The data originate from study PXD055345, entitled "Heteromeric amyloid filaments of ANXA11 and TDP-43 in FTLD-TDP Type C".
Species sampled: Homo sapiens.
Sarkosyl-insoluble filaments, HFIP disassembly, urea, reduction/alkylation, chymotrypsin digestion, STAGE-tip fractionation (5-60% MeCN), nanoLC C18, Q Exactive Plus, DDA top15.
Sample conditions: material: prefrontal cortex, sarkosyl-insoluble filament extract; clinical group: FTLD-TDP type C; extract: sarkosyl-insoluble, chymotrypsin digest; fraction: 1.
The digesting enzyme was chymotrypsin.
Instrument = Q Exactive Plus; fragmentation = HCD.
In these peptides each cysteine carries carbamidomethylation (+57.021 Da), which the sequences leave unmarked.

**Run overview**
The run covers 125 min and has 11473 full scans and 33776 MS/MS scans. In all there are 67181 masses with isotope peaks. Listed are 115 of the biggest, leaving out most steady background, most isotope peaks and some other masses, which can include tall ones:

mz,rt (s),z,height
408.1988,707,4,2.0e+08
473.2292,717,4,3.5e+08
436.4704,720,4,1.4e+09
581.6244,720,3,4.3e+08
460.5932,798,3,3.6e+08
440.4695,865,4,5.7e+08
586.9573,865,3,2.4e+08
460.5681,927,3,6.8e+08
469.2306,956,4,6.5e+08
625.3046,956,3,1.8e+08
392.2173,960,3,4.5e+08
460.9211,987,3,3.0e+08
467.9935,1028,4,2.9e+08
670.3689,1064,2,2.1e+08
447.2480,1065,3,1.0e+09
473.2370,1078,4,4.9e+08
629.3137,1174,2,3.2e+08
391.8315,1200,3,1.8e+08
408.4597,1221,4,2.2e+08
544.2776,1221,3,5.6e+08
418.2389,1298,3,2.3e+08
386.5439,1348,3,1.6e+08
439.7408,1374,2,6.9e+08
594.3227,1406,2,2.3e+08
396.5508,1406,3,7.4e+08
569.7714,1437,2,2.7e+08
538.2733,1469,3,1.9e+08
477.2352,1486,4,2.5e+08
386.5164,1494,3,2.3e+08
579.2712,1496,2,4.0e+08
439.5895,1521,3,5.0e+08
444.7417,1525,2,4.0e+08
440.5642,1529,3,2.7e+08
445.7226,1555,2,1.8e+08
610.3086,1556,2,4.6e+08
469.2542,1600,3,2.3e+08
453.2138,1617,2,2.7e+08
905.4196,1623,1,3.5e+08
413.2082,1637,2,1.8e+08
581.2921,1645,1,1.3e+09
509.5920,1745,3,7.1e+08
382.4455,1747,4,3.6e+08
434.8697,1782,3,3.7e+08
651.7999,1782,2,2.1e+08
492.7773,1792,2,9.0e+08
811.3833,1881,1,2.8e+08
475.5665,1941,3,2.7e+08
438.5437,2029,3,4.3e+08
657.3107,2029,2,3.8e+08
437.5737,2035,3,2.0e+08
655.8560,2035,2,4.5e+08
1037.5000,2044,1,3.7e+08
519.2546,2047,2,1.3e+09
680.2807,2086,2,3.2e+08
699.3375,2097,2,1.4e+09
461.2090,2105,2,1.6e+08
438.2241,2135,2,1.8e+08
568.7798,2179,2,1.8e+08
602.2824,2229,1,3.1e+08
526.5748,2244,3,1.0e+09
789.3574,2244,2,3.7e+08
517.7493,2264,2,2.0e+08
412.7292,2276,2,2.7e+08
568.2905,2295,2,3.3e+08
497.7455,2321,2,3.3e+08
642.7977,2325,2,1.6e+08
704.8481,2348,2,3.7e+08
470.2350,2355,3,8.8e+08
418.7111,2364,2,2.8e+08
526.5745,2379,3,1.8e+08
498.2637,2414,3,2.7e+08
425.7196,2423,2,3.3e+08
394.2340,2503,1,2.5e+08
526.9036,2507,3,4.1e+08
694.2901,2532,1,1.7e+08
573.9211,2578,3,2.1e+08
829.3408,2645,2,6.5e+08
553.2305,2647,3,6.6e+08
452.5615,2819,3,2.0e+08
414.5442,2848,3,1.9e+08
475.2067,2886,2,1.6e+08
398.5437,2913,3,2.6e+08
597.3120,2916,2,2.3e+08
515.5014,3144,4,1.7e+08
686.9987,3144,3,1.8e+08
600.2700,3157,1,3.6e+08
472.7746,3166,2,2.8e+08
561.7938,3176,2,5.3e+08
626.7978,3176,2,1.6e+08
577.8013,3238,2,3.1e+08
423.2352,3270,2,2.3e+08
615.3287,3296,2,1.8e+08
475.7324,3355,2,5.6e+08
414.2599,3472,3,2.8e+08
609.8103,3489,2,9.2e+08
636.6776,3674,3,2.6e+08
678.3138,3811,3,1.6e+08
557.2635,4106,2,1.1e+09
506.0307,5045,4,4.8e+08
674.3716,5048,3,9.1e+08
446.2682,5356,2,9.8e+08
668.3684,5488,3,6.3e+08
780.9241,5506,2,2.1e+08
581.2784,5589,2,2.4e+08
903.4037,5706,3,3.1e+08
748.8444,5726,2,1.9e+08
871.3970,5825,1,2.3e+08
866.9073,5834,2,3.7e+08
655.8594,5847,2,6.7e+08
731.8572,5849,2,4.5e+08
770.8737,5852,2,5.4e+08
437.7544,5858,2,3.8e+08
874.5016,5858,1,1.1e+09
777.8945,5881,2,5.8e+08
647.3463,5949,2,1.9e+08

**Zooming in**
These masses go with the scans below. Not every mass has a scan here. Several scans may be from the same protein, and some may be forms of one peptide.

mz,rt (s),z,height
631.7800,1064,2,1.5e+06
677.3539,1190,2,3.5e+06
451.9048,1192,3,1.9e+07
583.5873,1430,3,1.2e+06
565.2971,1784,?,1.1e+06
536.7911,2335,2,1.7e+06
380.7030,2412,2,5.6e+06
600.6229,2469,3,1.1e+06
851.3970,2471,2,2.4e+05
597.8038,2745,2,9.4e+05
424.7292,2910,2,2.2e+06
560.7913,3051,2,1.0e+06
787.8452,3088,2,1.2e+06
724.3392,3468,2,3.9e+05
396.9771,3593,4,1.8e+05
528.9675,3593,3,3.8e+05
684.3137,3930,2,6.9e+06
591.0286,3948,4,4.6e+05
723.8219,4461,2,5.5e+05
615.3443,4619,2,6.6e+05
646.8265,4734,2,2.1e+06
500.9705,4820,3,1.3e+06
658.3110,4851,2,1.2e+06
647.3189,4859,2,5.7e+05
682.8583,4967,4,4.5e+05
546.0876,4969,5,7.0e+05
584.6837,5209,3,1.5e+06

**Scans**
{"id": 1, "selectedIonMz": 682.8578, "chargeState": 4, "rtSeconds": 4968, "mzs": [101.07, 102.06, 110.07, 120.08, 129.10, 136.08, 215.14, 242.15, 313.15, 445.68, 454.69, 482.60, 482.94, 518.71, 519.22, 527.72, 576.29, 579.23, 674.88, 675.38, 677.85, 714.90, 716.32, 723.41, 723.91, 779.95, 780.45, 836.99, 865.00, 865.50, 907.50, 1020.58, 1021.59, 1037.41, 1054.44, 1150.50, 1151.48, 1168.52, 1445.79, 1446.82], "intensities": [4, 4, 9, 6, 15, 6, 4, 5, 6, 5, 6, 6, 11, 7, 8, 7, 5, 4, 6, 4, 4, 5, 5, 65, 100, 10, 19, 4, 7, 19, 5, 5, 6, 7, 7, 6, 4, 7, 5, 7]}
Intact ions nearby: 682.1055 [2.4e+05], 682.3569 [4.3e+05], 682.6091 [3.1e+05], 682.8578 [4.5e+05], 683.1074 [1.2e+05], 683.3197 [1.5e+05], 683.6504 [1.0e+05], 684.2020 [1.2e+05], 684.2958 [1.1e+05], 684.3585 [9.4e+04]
Putative IDs:
1) QACHVEGGSAGLIPSQLLEEKRKAF isolated at M+3 [0.90]
Labelled peaks:
  101.07 a1
  102.06 E immonium
  110.07 H immonium
  120.08 F immonium
  242.15 int(QL)
  313.15 int(PSQ)
  454.69 b9-H2O^2
  482.60 y12^3
  482.94 y12^3 iso1
  518.71 b11-H2O^2
  519.22 b11-NH3^2
  527.72 b11^2
  579.23 b5-NH3
  674.88 y11^2
  677.85 p-NH3^4
  714.90 y12-NH3^2
  723.41 y12^2
  723.91 y12^2 iso1
  779.95 y13^2
  780.45 y13^2 iso1
  865.00 y15^2
  865.50 y15^2 iso1
  907.50 y7
  1020.58 y8
  1021.59 y8 iso1
  1037.41 b11-NH3
  1054.44 b11
  1150.50 b12-NH3
  1445.79 y12

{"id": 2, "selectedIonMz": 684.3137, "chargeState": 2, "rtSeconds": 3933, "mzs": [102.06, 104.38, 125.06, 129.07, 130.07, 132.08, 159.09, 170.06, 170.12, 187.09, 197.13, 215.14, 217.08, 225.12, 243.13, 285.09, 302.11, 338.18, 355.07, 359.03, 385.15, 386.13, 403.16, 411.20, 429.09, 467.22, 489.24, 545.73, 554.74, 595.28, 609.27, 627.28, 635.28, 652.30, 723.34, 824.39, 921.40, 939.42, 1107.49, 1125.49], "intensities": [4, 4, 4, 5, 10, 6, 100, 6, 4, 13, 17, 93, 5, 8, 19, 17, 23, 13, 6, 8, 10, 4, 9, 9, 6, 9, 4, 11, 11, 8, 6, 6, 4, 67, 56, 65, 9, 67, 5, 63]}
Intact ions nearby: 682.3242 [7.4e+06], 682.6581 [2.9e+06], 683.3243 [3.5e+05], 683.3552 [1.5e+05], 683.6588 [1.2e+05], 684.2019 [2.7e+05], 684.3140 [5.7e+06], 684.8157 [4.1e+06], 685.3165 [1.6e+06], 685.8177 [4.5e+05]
Putative IDs:
1) EIWDTAGQERY [0.99]
Labelled peaks:
  102.06 a1
  129.07 int(AG)
  159.09 W immonium
  215.14 a2
  217.08 int(DT)
  225.12 b2-H2O
  243.13 b2
  302.11 int(WD)
  338.18 y2
  385.15 int(WDT-H2O)
  403.16 int(WDT)
  411.20 b3-H2O
  467.22 y3
  554.74 y9-NH3^2
  595.28 y4
  627.28 b5-H2O
  635.28 y5-NH3
  652.30 y5
  723.34 y6
  824.39 y7
  921.40 y8-H2O
  939.42 y8
  1107.49 y9-H2O
  1125.49 y9

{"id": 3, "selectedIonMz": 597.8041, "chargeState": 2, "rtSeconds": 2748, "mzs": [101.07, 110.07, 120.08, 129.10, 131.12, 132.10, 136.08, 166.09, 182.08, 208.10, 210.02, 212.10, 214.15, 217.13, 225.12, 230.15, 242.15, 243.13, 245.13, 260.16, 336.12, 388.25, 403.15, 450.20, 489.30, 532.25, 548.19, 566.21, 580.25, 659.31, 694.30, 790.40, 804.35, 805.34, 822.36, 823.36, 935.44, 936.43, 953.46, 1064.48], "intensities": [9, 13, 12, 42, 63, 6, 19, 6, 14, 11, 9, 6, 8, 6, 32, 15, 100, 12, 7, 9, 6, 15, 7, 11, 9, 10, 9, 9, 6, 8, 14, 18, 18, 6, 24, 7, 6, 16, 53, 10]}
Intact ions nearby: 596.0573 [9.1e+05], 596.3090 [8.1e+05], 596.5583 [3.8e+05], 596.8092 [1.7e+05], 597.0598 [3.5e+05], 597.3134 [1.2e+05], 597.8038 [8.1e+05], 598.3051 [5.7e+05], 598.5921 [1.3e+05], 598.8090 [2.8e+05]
Putative IDs:
1) LQYGDETKQL [0.99]
Labelled peaks:
  101.07 Q immonium
  132.10 y1
  136.08 Y immonium
  214.15 a2
  225.12 b2-NH3
  230.15 int(TK)
  242.15 b2
  243.13 y2-NH3
  260.16 y2
  336.12 int(YGD)
  388.25 y3
  403.15 int(GDET)
  489.30 y4
  532.25 b9^2
  790.40 y7
  936.43 y8-NH3
  953.46 y8
  1064.48 y9-NH3

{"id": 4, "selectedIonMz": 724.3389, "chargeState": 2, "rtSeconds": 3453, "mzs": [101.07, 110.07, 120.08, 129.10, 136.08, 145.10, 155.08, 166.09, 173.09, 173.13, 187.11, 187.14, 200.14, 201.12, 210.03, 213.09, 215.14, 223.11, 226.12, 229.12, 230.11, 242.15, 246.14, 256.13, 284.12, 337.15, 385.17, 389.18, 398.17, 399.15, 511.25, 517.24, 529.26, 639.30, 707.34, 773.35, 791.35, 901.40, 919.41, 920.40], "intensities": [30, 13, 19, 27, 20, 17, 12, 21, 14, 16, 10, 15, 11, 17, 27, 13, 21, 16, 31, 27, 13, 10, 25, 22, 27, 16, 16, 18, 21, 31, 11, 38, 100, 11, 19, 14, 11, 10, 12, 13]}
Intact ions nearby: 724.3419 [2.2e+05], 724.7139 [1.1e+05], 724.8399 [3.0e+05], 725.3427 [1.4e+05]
Putative IDs:
1) TATEPQYQPGENL [0.90]
Labelled peaks:
  101.07 Q immonium
  136.08 Y immonium
  145.10 a2
  155.08 b2-H2O
  173.09 b2
  229.12 y2-NH3
  246.14 y2
  256.13 b3-H2O
  284.12 int(PGE)
  385.17 b4-H2O
  389.18 int(PQY)
  398.17 int(PGEN)
  511.25 y5-H2O
  517.24 int(PQYQ)
  529.26 y5
  639.30 y6-H2O
  773.35 b7-H2O
  791.35 b7
  901.40 b8-H2O
  919.41 b8
  920.40 b8 iso1

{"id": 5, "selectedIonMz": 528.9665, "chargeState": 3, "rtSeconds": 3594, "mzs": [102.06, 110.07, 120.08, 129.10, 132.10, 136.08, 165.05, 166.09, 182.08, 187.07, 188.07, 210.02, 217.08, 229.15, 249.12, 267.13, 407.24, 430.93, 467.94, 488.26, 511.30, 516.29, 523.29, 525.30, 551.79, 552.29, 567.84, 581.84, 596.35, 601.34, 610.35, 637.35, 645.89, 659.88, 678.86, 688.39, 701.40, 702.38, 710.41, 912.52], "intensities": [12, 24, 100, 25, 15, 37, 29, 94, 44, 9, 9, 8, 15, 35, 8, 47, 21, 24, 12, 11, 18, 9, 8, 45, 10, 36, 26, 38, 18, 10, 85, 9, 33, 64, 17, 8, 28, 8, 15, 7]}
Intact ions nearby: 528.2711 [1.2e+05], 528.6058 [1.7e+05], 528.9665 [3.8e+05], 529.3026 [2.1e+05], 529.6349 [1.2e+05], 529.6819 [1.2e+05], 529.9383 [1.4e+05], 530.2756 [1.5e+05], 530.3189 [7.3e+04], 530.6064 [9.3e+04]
Putative IDs:
1) VGIRKTAGEHLGVTF [0.90]
Labelled peaks:
  102.06 E immonium
  110.07 H immonium
  120.08 F immonium
  129.10 a2
  166.09 y1
  187.07 int(GE)
  249.12 y2-H2O
  267.13 y2
  516.29 b10-H2O^2
  523.29 p-NH3^3
  525.30 b10^2
  581.84 b11^2
  601.34 b12-H2O^2
  610.35 b12^2
  659.88 b13^2
  701.40 b14-H2O^2
  710.41 b14^2
  912.52 b9

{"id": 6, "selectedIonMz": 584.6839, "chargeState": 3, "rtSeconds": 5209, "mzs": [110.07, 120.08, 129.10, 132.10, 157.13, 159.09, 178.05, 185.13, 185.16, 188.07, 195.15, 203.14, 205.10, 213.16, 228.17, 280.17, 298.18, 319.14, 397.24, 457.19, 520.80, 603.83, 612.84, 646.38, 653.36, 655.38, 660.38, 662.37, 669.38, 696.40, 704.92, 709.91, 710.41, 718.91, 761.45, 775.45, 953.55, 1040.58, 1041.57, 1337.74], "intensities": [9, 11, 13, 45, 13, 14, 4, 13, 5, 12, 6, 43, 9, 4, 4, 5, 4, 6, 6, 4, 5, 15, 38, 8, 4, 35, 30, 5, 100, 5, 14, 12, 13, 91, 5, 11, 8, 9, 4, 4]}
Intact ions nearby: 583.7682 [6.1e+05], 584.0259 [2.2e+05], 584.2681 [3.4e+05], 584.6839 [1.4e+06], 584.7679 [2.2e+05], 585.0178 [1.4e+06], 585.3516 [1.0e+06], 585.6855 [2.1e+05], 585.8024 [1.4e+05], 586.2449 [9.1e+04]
Putative IDs:
1) VKELQRQASPSIVIAL [0.99]
Labelled peaks:
  132.10 y1
  185.13 y2-H2O
  185.16 int(IV-CO)
  203.14 y2
  213.16 int(IV)
  228.17 b2
  280.17 int(PSI-H2O)
  298.18 int(PSI)
  397.24 int(PSIV)
  520.80 b9^2
  603.83 b11-H2O^2
  612.84 b11^2
  660.38 b12-H2O^2
  669.38 b12^2
  709.91 b13-H2O^2
  710.41 b13-NH3^2
  718.91 b13^2
  775.45 b14^2
  953.55 b8
  1040.58 b9

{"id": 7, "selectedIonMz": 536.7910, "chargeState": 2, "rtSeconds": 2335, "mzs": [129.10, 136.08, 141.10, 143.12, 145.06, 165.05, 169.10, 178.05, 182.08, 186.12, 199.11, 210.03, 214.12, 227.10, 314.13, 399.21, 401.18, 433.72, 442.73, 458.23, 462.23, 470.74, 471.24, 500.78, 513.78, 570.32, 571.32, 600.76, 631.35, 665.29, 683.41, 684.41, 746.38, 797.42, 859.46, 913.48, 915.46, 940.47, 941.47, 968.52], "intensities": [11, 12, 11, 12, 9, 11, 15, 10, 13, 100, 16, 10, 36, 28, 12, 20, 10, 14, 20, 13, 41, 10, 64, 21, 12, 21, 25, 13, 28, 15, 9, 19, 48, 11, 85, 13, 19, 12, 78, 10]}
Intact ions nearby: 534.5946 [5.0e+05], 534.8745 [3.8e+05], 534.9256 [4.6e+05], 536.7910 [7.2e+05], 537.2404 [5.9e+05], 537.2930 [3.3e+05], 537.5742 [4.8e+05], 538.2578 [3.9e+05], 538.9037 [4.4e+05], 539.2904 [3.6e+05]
Putative IDs:
1) NVIDNQRTL [0.99]
Labelled peaks:
  186.12 a2
  214.12 b2
  399.21 int(NQR)
  462.23 b8-H2O^2
  471.24 b8^2
  631.35 y5
  746.38 y6
  859.46 y7

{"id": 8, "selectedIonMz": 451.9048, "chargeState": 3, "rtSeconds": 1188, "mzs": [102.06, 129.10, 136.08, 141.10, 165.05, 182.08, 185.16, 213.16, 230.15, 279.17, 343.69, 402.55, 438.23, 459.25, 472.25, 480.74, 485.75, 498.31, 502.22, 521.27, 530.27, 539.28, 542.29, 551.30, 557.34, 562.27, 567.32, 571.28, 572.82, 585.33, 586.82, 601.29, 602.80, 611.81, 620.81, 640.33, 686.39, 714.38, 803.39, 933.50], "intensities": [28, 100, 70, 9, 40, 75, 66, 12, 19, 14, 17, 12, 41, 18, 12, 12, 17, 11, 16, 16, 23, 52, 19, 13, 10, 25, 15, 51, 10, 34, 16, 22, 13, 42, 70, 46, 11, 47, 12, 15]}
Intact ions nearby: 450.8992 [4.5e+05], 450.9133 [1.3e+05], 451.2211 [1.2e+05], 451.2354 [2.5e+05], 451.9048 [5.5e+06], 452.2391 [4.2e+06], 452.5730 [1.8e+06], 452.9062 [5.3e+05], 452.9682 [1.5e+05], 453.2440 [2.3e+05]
Putative IDs:
1) LVRESETTKGAY [0.99]
Labelled peaks:
  102.06 E immonium
  136.08 Y immonium
  182.08 y1
  185.16 a2
  213.16 b2
  230.15 int(TK)
  438.23 y4
  472.25 int(VRES)
  498.31 b4
  502.22 int(RESE)
  521.27 y5-H2O
  539.28 y5
  542.29 b10-H2O^2
  551.30 b10^2
  557.34 a5
  562.27 y10-H2O^2
  567.32 b5-H2O
  571.28 y10^2
  585.33 b5
  586.82 b11^2
  611.81 y11-H2O^2
  620.81 y11^2
  640.33 y6
  714.38 b6

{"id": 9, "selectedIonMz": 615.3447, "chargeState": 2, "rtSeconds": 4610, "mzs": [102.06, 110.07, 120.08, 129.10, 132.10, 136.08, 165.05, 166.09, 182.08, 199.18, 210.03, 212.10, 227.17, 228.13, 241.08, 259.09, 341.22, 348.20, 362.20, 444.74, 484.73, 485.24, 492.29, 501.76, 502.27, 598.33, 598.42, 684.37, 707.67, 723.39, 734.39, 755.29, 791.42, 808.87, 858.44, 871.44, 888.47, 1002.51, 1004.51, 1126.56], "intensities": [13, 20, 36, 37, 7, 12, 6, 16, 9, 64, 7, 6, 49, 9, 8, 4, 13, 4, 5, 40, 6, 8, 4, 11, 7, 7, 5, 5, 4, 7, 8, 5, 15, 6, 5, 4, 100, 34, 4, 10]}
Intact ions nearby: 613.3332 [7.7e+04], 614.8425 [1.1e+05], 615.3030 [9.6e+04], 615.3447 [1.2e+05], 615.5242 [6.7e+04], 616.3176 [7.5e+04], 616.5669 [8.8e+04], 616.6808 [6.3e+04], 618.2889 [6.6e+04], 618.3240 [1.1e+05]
Putative IDs:
1) LLNPGNQRGIF isolated at M+1 [0.99]
Labelled peaks:
  120.08 F immonium
  166.09 y1
  199.18 a2
  212.10 int(NP)
  227.17 b2
  228.13 int(LN)
  341.22 b3
  444.74 y8^2
  492.29 y4
  501.76 y9^2
  791.42 y7
  871.44 y8-NH3
  888.47 y8
  1002.51 y9

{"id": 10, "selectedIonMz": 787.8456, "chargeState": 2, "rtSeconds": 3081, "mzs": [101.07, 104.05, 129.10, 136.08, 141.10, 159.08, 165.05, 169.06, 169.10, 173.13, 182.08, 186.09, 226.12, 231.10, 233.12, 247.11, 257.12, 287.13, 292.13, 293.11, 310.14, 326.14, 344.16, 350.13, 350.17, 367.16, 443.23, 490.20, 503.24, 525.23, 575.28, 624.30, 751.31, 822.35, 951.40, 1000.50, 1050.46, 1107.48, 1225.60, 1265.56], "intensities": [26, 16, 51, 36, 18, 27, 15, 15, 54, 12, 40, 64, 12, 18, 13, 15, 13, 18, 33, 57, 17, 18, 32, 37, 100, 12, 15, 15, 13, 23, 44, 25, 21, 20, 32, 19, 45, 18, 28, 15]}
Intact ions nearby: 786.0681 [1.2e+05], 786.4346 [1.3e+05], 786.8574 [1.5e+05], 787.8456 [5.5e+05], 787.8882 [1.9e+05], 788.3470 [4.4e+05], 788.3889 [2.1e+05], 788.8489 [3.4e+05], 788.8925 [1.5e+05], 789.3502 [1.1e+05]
Putative IDs:
1) MKDSMSAAEVGTGQY [0.98]
Labelled peaks:
  101.07 Q immonium
  104.05 M immonium
  136.08 Y immonium
  182.08 y1
  287.13 int(TGQ)
  292.13 y2-H2O
  293.11 y2-NH3
  310.14 y2
  344.16 int(GTGQ)
  350.13 y3-NH3
  367.16 y3
  525.23 y5
  624.30 y6
  751.31 b7
  822.35 b8
  951.40 b9
  1050.46 b10
  1107.48 b11
  1265.56 b13
Further peaks fit a co-eluting peptide: SEKSAPEVTAPGAPAY (2+), giving y3 350.17, b5 503.24, y6 575.28, b10 1000.50, b13 1225.60

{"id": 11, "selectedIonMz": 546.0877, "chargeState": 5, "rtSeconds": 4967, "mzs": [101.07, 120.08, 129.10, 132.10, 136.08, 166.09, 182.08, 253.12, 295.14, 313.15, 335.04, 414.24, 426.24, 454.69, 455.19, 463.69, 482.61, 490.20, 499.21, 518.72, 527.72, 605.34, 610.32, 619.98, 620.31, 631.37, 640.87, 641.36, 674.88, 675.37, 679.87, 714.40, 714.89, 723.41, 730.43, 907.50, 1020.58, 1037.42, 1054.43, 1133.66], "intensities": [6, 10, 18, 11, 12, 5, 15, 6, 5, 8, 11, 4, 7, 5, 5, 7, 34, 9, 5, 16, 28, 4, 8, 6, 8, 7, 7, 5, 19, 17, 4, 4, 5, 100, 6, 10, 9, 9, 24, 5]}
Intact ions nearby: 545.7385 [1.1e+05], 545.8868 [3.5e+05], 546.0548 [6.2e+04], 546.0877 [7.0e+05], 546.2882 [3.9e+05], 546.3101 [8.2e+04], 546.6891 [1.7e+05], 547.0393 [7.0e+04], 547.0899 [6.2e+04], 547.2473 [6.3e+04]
Putative IDs:
1) QACHVEGGSAGLIPSQLLEEKRKAF isolated at M+1 [0.90]
Labelled peaks:
  101.07 a1
  120.08 F immonium
  166.09 y1
  295.14 int(PSQ-H2O)
  313.15 int(PSQ)
  414.24 int(EKR)
  426.24 int(IPSQ)
  454.69 b9-H2O^2
  455.19 b9-H2O^2 iso1
  463.69 b9^2
  482.61 y12^3
  490.20 b10-H2O^2
  499.21 b10^2
  518.72 b11-H2O^2
  527.72 b11^2
  631.37 y10^2
  674.88 y11^2
  714.40 y12-H2O^2
  714.89 y12-NH3^2
  723.41 y12^2
  907.50 y7
  1020.58 y8
  1037.42 b11-NH3
  1054.43 b11
  1133.66 y9

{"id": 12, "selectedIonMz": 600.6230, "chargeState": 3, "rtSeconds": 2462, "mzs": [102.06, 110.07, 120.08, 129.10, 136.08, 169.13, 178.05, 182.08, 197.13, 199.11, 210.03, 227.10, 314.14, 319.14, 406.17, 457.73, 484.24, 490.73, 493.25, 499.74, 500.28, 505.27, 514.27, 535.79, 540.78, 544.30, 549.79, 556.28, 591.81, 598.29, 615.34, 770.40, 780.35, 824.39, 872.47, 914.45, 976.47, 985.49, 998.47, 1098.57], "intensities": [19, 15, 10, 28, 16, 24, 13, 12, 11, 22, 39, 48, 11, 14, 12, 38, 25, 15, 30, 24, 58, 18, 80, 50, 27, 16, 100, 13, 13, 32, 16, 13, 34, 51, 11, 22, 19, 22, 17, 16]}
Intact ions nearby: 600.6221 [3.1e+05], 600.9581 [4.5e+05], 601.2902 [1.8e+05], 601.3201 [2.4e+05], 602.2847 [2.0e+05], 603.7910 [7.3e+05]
Putative IDs:
1) RPENTPEPVSTSVSHY [0.90]
Labelled peaks:
  102.06 E immonium
  110.07 H immonium
  136.08 Y immonium
  182.08 y1
  319.14 y2
  406.17 y3
  598.29 b5
  780.35 y7
  824.39 b7
  976.47 y9

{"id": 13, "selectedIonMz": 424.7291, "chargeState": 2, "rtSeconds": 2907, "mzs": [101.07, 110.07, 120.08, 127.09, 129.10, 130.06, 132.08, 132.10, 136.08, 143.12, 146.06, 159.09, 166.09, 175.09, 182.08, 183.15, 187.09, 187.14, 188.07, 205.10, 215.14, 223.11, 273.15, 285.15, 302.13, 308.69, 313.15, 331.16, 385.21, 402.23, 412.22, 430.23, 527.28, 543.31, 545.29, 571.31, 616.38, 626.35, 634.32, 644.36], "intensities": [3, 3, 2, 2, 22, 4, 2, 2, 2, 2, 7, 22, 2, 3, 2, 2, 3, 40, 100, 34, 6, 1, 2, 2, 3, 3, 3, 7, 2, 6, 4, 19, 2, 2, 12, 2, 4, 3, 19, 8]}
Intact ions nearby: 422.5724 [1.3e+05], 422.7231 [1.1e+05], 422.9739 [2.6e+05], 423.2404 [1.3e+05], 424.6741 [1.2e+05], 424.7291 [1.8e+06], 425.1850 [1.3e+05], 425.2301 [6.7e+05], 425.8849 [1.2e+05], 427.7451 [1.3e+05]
Putative IDs:
1) TIKSDVW [0.30]
Labelled peaks:
  159.09 W immonium
  187.09 y1-H2O
  187.14 a2
  205.10 y1
  215.14 b2
  273.15 b5^2
  302.13 int(SDV)
  313.15 int(KSD-H2O)
  331.16 int(KSD)
  430.23 int(KSDV)
  527.28 b5-H2O
  545.29 b5
  626.35 b6-H2O
  634.32 y5
  644.36 b6

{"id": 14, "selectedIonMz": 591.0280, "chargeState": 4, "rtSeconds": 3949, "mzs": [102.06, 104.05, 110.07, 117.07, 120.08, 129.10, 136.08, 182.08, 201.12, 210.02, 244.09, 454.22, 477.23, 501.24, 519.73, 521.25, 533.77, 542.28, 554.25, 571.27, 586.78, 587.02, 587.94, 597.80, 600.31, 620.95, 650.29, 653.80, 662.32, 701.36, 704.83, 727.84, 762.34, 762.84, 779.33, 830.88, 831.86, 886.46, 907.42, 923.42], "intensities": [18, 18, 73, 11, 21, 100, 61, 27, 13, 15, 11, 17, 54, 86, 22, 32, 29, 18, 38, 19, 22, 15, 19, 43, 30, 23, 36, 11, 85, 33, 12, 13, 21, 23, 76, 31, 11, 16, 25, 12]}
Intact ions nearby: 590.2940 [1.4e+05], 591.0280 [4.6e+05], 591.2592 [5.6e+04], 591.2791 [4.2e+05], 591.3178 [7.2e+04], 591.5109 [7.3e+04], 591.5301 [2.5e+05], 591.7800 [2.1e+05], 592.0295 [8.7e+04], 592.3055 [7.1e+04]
Putative IDs:
1) RGTADVTHDLQEMKEESRQM [0.99]
Labelled peaks:
  102.06 E immonium
  104.05 M immonium
  110.07 H immonium
  201.12 int(VT)
  454.22 y7^2
  477.23 b9^2
  501.24 b5
  519.73 y8^2
  521.25 y4
  533.77 b10^2
  554.25 y13^3
  571.27 b15^3
  586.78 p-NH3^4
  587.94 y14^3
  597.80 b11^2
  600.31 b6
  620.95 y15^3
  650.29 y5
  653.80 b12-NH3^2
  662.32 b12^2
  701.36 b7
  704.83 y11^2
  727.84 b13^2
  762.34 y12^2
  762.84 y12^2 iso1
  779.33 y6
  830.88 y13^2
  907.42 y7

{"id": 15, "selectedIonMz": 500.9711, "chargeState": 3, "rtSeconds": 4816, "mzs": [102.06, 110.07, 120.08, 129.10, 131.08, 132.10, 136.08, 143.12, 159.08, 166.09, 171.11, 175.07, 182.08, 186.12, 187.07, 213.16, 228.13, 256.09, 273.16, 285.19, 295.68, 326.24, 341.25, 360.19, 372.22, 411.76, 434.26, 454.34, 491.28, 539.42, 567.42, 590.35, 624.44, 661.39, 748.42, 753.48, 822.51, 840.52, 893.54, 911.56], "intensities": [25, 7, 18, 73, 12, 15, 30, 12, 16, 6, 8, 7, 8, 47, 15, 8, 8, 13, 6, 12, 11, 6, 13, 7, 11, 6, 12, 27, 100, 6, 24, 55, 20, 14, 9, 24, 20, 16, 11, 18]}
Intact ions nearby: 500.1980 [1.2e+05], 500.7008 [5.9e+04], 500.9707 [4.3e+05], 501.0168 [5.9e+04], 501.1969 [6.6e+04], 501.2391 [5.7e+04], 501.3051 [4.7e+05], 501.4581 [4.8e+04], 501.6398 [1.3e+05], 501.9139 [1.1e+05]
Putative IDs:
1) KLVLLGESAVGKSSL [0.99]
Labelled peaks:
  102.06 E immonium
  131.08 int(SA-CO)
  132.10 y1
  143.12 int(LG-CO)
  159.08 int(SA)
  171.11 int(LG)
  175.07 int(SS)
  186.12 int(GK)
  187.07 int(GE)
  213.16 int(LV)
  228.13 int(AVG)
  273.16 int(GKS)
  285.19 int(VGK)
  295.68 y6^2
  326.24 int(LVL)
  341.25 b3
  360.19 int(GKSS)
  372.22 int(VGKS)
  411.76 b8-H2O^2
  434.26 y4
  454.34 b4
  491.28 y5
  567.42 b5
  590.35 y6
  624.44 b6
  661.39 y7
  748.42 y8
  753.48 b7
  822.51 b8-H2O
  840.52 b8
  893.54 b9-H2O
  911.56 b9

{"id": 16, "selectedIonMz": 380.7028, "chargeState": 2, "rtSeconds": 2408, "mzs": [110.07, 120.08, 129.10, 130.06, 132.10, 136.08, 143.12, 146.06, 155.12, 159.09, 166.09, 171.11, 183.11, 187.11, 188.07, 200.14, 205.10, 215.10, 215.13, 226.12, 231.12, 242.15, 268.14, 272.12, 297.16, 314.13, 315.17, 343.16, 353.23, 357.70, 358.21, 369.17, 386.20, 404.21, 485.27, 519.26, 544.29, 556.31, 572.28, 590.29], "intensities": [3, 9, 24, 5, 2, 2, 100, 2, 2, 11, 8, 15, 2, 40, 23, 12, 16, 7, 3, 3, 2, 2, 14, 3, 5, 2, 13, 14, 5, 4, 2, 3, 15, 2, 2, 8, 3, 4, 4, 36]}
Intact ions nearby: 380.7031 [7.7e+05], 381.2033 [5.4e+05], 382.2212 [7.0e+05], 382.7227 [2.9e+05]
Putative IDs:
1) GLAKDAW [0.95]
Labelled peaks:
  143.12 a2
  159.09 W immonium
  171.11 b2
  200.14 int(AK)
  205.10 y1
  242.15 b3
  315.17 int(AKD)
  386.20 int(AKDA)
  485.27 b5
  519.26 y4
  556.31 b6
  572.28 y5-H2O
  590.29 y5

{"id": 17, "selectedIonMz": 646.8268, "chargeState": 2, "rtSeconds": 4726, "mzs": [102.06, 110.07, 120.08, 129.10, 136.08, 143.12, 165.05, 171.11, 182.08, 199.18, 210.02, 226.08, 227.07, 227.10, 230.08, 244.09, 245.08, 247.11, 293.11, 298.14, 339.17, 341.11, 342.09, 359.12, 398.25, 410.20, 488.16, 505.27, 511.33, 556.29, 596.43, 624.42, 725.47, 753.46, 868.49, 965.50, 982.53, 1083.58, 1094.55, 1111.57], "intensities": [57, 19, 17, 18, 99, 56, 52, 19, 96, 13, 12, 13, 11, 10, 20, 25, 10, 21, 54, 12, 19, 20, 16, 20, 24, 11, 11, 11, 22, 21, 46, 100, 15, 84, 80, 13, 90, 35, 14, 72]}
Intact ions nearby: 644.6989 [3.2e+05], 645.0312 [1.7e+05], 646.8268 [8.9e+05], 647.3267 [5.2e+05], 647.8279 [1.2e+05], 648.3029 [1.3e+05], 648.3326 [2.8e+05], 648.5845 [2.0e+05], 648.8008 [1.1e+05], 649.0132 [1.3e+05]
Putative IDs:
1) GLARLIEDNEY [0.99]
Labelled peaks:
  102.06 E immonium
  136.08 Y immonium
  143.12 a2
  171.11 b2
  182.08 y1
  226.08 int(NE-H2O)
  227.07 int(ED-H2O)
  230.08 int(DN)
  244.09 int(NE)
  245.08 int(ED)
  293.11 y2-H2O
  341.11 int(EDN-H2O)
  359.12 int(EDN)
  398.25 b4
  488.16 int(EDNE)
  511.33 b5
  556.29 b10^2
  596.43 a6
  624.42 b6
  725.47 a7
  753.46 b7
  868.49 b8
  965.50 b9-NH3
  982.53 b9
  1083.58 a10
  1094.55 b10-NH3
  1111.57 b10

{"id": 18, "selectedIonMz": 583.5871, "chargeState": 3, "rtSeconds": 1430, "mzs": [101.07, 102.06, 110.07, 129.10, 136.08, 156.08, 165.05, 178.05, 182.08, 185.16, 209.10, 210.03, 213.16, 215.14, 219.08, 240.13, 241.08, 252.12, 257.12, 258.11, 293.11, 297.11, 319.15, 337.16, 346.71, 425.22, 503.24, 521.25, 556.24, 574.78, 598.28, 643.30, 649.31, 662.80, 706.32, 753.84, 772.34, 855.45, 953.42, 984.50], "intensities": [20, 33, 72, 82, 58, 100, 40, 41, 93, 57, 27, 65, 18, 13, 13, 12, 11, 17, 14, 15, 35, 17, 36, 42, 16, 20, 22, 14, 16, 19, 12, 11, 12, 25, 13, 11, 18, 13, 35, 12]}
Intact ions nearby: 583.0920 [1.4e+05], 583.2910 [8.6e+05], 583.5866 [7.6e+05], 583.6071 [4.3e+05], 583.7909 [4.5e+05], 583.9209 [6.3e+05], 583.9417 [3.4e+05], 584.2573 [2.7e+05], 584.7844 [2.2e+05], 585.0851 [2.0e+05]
Putative IDs:
1) HAQPSQGTEQEKMDY [0.99]
Labelled peaks:
  101.07 Q immonium
  102.06 E immonium
  110.07 H immonium
  136.08 Y immonium
  182.08 y1
  209.10 b2
  252.12 b5-H2O^2
  297.11 y2
  319.15 b3-H2O
  337.16 b3
  503.24 b5-H2O
  521.25 b5
  556.24 y4
  649.31 b6
  706.32 b7

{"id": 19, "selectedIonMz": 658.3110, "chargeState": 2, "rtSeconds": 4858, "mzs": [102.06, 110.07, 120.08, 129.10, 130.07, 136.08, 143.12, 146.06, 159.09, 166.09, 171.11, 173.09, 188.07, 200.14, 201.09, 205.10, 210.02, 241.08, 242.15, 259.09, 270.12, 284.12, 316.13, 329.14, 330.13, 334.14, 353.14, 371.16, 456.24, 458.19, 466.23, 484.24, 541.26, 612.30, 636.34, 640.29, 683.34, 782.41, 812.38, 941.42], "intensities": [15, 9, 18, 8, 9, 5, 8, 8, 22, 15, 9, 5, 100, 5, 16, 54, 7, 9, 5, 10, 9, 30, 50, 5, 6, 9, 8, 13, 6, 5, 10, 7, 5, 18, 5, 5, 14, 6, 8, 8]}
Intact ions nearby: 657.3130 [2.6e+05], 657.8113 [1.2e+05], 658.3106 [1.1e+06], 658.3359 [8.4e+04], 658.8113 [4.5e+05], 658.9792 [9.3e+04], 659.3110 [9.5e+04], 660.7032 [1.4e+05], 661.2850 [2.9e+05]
Putative IDs:
1) VAPADSIQAEEW [0.90]
Labelled peaks:
  102.06 E immonium
  143.12 a2
  159.09 W immonium
  171.11 b2
  205.10 y1
  284.12 int(PAD)
  316.13 y2-H2O
  329.14 int(QAE)
  330.13 int(AEE)
  334.14 y2
  371.16 int(PADS)
  458.19 int(QAEE)
  484.24 int(PADSI)
  541.26 b6
  612.30 int(PADSIQ)
  636.34 b7-H2O
  782.41 b8

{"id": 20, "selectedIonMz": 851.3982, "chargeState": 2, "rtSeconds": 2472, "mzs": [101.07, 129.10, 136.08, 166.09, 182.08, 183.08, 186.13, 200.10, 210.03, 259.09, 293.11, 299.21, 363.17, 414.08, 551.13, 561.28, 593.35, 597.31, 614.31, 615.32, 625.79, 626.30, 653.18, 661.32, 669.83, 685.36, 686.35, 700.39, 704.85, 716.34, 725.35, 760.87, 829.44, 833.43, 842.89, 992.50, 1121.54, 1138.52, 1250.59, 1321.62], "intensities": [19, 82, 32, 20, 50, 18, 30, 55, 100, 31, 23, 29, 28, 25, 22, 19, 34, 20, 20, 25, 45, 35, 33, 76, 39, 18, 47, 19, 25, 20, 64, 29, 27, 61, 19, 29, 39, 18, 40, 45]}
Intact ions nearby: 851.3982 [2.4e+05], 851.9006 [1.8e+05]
Putative IDs:
1) ANKRMVEYEEAQAY [0.99]
Labelled peaks:
  101.07 Q immonium
  136.08 Y immonium
  182.08 y1
  363.17 y3-H2O
  561.28 b9^2
  625.79 b10^2
  661.32 b11^2
  700.39 b6
  716.34 b12-H2O^2
  725.35 b12^2
  760.87 b13^2
  829.44 b7
  842.89 p-NH3^2
  992.50 b8
  1121.54 b9
  1250.59 b10
  1321.62 b11

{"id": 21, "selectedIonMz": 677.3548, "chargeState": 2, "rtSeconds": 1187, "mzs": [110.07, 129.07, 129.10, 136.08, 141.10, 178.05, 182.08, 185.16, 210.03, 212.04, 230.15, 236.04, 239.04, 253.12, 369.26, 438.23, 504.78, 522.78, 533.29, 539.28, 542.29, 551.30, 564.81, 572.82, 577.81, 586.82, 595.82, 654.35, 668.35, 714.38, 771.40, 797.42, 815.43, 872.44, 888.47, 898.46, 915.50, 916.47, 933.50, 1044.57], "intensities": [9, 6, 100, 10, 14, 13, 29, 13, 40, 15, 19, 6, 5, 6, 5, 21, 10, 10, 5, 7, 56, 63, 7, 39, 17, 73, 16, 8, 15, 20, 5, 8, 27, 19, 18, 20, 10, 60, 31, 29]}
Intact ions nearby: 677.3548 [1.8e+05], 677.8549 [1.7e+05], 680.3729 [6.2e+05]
The same neutral mass as scan 8, in a different charge state and at about the same time. The peaks in common include that scan's b6, b10^2, b11^2, y1, y4 and y5.
Putative IDs:
1) LVRESETTKGAY [0.99]
Labelled peaks:
  129.07 int(GA)
  136.08 Y immonium
  182.08 y1
  185.16 a2
  230.15 int(TK)
  253.12 y2
  369.26 b3
  438.23 y4
  522.78 b9^2
  539.28 y5
  542.29 b10-H2O^2
  551.30 b10^2
  577.81 b11-H2O^2
  586.82 b11^2
  668.35 p-H2O^2
  714.38 b6
  797.42 b7-H2O
  815.43 b7
  888.47 a8
  898.46 b8-H2O
  916.47 b8
  1044.57 b9

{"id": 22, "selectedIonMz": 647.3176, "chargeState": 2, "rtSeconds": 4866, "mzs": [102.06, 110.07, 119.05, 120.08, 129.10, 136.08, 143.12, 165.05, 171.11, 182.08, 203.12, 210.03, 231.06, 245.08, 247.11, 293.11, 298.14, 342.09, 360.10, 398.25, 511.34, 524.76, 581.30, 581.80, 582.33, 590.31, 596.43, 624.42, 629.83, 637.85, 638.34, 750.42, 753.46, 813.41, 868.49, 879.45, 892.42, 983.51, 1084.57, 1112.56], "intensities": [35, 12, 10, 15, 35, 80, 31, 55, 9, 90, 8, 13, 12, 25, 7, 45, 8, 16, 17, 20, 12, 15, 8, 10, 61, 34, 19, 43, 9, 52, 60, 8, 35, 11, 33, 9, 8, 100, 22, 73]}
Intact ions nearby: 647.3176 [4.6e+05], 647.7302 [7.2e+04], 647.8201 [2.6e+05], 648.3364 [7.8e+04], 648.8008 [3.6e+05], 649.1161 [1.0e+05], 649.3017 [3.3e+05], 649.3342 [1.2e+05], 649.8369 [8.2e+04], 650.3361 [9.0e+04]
Against scan 17, this peptide measures about 0.98 Da heavier. Shared peaks include scan 17's b2, b4, b5, b6, b7, b8 and y1. Shifted by that mass: that scan's b9 to 983.51, b10 to 1112.56.
Putative IDs:
1) GLARLIEDN(+0.98)EY [0.99]
Labelled peaks:
  102.06 E immonium
  136.08 Y immonium
  143.12 a2
  171.11 b2
  182.08 y1
  231.06 int(DN(+0.98))
  245.08 int(ED)
  293.11 y2-H2O
  342.09 int(EDN(+0.98)-H2O)
  360.10 int(EDN(+0.98))
  398.25 b4
  511.34 b5
  596.43 a6
  624.42 b6
  753.46 b7
  868.49 b8
  983.51 b9
  1084.57 a10
  1112.56 b10

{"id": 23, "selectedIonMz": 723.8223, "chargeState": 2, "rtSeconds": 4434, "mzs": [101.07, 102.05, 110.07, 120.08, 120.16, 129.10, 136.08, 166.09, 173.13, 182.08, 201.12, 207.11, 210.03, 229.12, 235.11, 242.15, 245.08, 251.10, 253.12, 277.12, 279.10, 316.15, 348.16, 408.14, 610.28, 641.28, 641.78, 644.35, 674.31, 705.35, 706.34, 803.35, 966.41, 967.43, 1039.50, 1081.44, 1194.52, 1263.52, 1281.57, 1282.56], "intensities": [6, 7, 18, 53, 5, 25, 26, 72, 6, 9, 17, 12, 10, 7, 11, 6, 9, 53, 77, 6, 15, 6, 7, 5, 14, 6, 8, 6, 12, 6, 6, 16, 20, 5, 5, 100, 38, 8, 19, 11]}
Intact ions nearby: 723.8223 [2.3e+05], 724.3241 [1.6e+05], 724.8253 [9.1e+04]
Putative IDs:
1) DYEARTTEDLSF [0.99]
Labelled peaks:
  102.05 E immonium
  120.08 F immonium
  136.08 Y immonium
  166.09 y1
  173.13 int(LS-CO)
  201.12 int(LS)
  229.12 int(DL)
  235.11 y2-H2O
  245.08 int(ED)
  251.10 a2
  253.12 y2
  279.10 b2
  316.15 int(DLS)
  408.14 b3
  641.28 b11^2
  641.78 b11^2 iso1
  966.41 b8
  1039.50 y9
  1081.44 b9
  1194.52 b10
  1281.57 b11

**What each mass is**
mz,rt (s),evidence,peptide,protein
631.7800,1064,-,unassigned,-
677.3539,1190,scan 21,LVRESETTKGAY,YES1 (or a close relative)
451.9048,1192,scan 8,LVRESETTKGAY,YES1 (or a close relative)
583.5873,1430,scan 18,HAQPSQGTEQEKMDY,RAPGEF4
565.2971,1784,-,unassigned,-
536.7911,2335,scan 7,NVIDNQRTL,RAPGEF4
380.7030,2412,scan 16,GLAKDAW,YES1 (or a close relative)
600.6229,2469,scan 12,RPENTPEPVSTSVSHY,YES1
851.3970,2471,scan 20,ANKRMVEYEEAQAY,RAB5B
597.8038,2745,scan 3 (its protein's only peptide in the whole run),LQYGDETKQL,KIAA1217 (rests on one peptide)
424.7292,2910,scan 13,TIKSDVW (only a guess),"YES1 (or a close relative), if the peptide is right"
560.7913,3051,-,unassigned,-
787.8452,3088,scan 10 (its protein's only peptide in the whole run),MKDSMSAAEVGTGQY,EPB41L3 (or a close relative) (rests on one peptide)
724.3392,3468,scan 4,TATEPQYQPGENL,YES1 (or a close relative)
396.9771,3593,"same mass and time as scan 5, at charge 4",VGIRKTAGEHLGVTF,MPP2
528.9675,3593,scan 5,VGIRKTAGEHLGVTF,MPP2
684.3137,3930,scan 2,EIWDTAGQERY,RAB5B (or a close relative)
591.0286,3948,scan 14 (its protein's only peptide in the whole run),RGTADVTHDLQEMKEESRQM,SLC2A1 (rests on one peptide)
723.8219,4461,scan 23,DYEARTTEDLSF,YES1
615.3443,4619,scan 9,LLNPGNQRGIF isolated at M+1,YES1
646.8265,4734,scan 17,GLARLIEDNEY,YES1 (or a close relative)
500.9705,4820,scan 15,KLVLLGESAVGKSSL,RAB5B (or a close relative)
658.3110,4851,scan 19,VAPADSIQAEEW,YES1
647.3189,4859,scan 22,GLARLIEDN(+0.98)EY,YES1 (or a close relative)
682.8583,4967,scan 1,QACHVEGGSAGLIPSQLLEEKRKAF isolated at M+3,MPP2
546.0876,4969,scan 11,QACHVEGGSAGLIPSQLLEEKRKAF isolated at M+1,MPP2
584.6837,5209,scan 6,VKELQRQASPSIVIAL,RAB5B

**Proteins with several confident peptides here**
- Scans 1, 5 and 11: 2 peptides of MAGUK p55 subfamily member 2 (MPP2, Q14168). These scans cover residues 165-179 and 295-319 of its 576 residues.
- Scans 2, 6, 15 and 20: 4 peptides of Ras-related protein Rab-5B (RAB5B, P61020). These scans cover residues 22-36, 72-82, 115-130 and 138-151 of its 215 residues. 2 of the peptides could also come from a close relative.
- Scans 4, 8, 9, 12, 16, 17, 19, 21, 22 and 23: 8 peptides of Tyrosine-protein kinase Yes (YES1, P07947). These scans cover residues 17-32, 101-112, 147-158, 172-194, 264-270, 416-426 and 531-543 of its 543 residues. 4 of the peptides could also come from a close relative. Scan 13 may belong here too.
- Scans 7 and 18: 2 peptides of Rap guanine nucleotide exchange factor 4 (RAPGEF4, Q8WZA2). These scans cover residues 555-569 and 991-999 of its 1011 residues.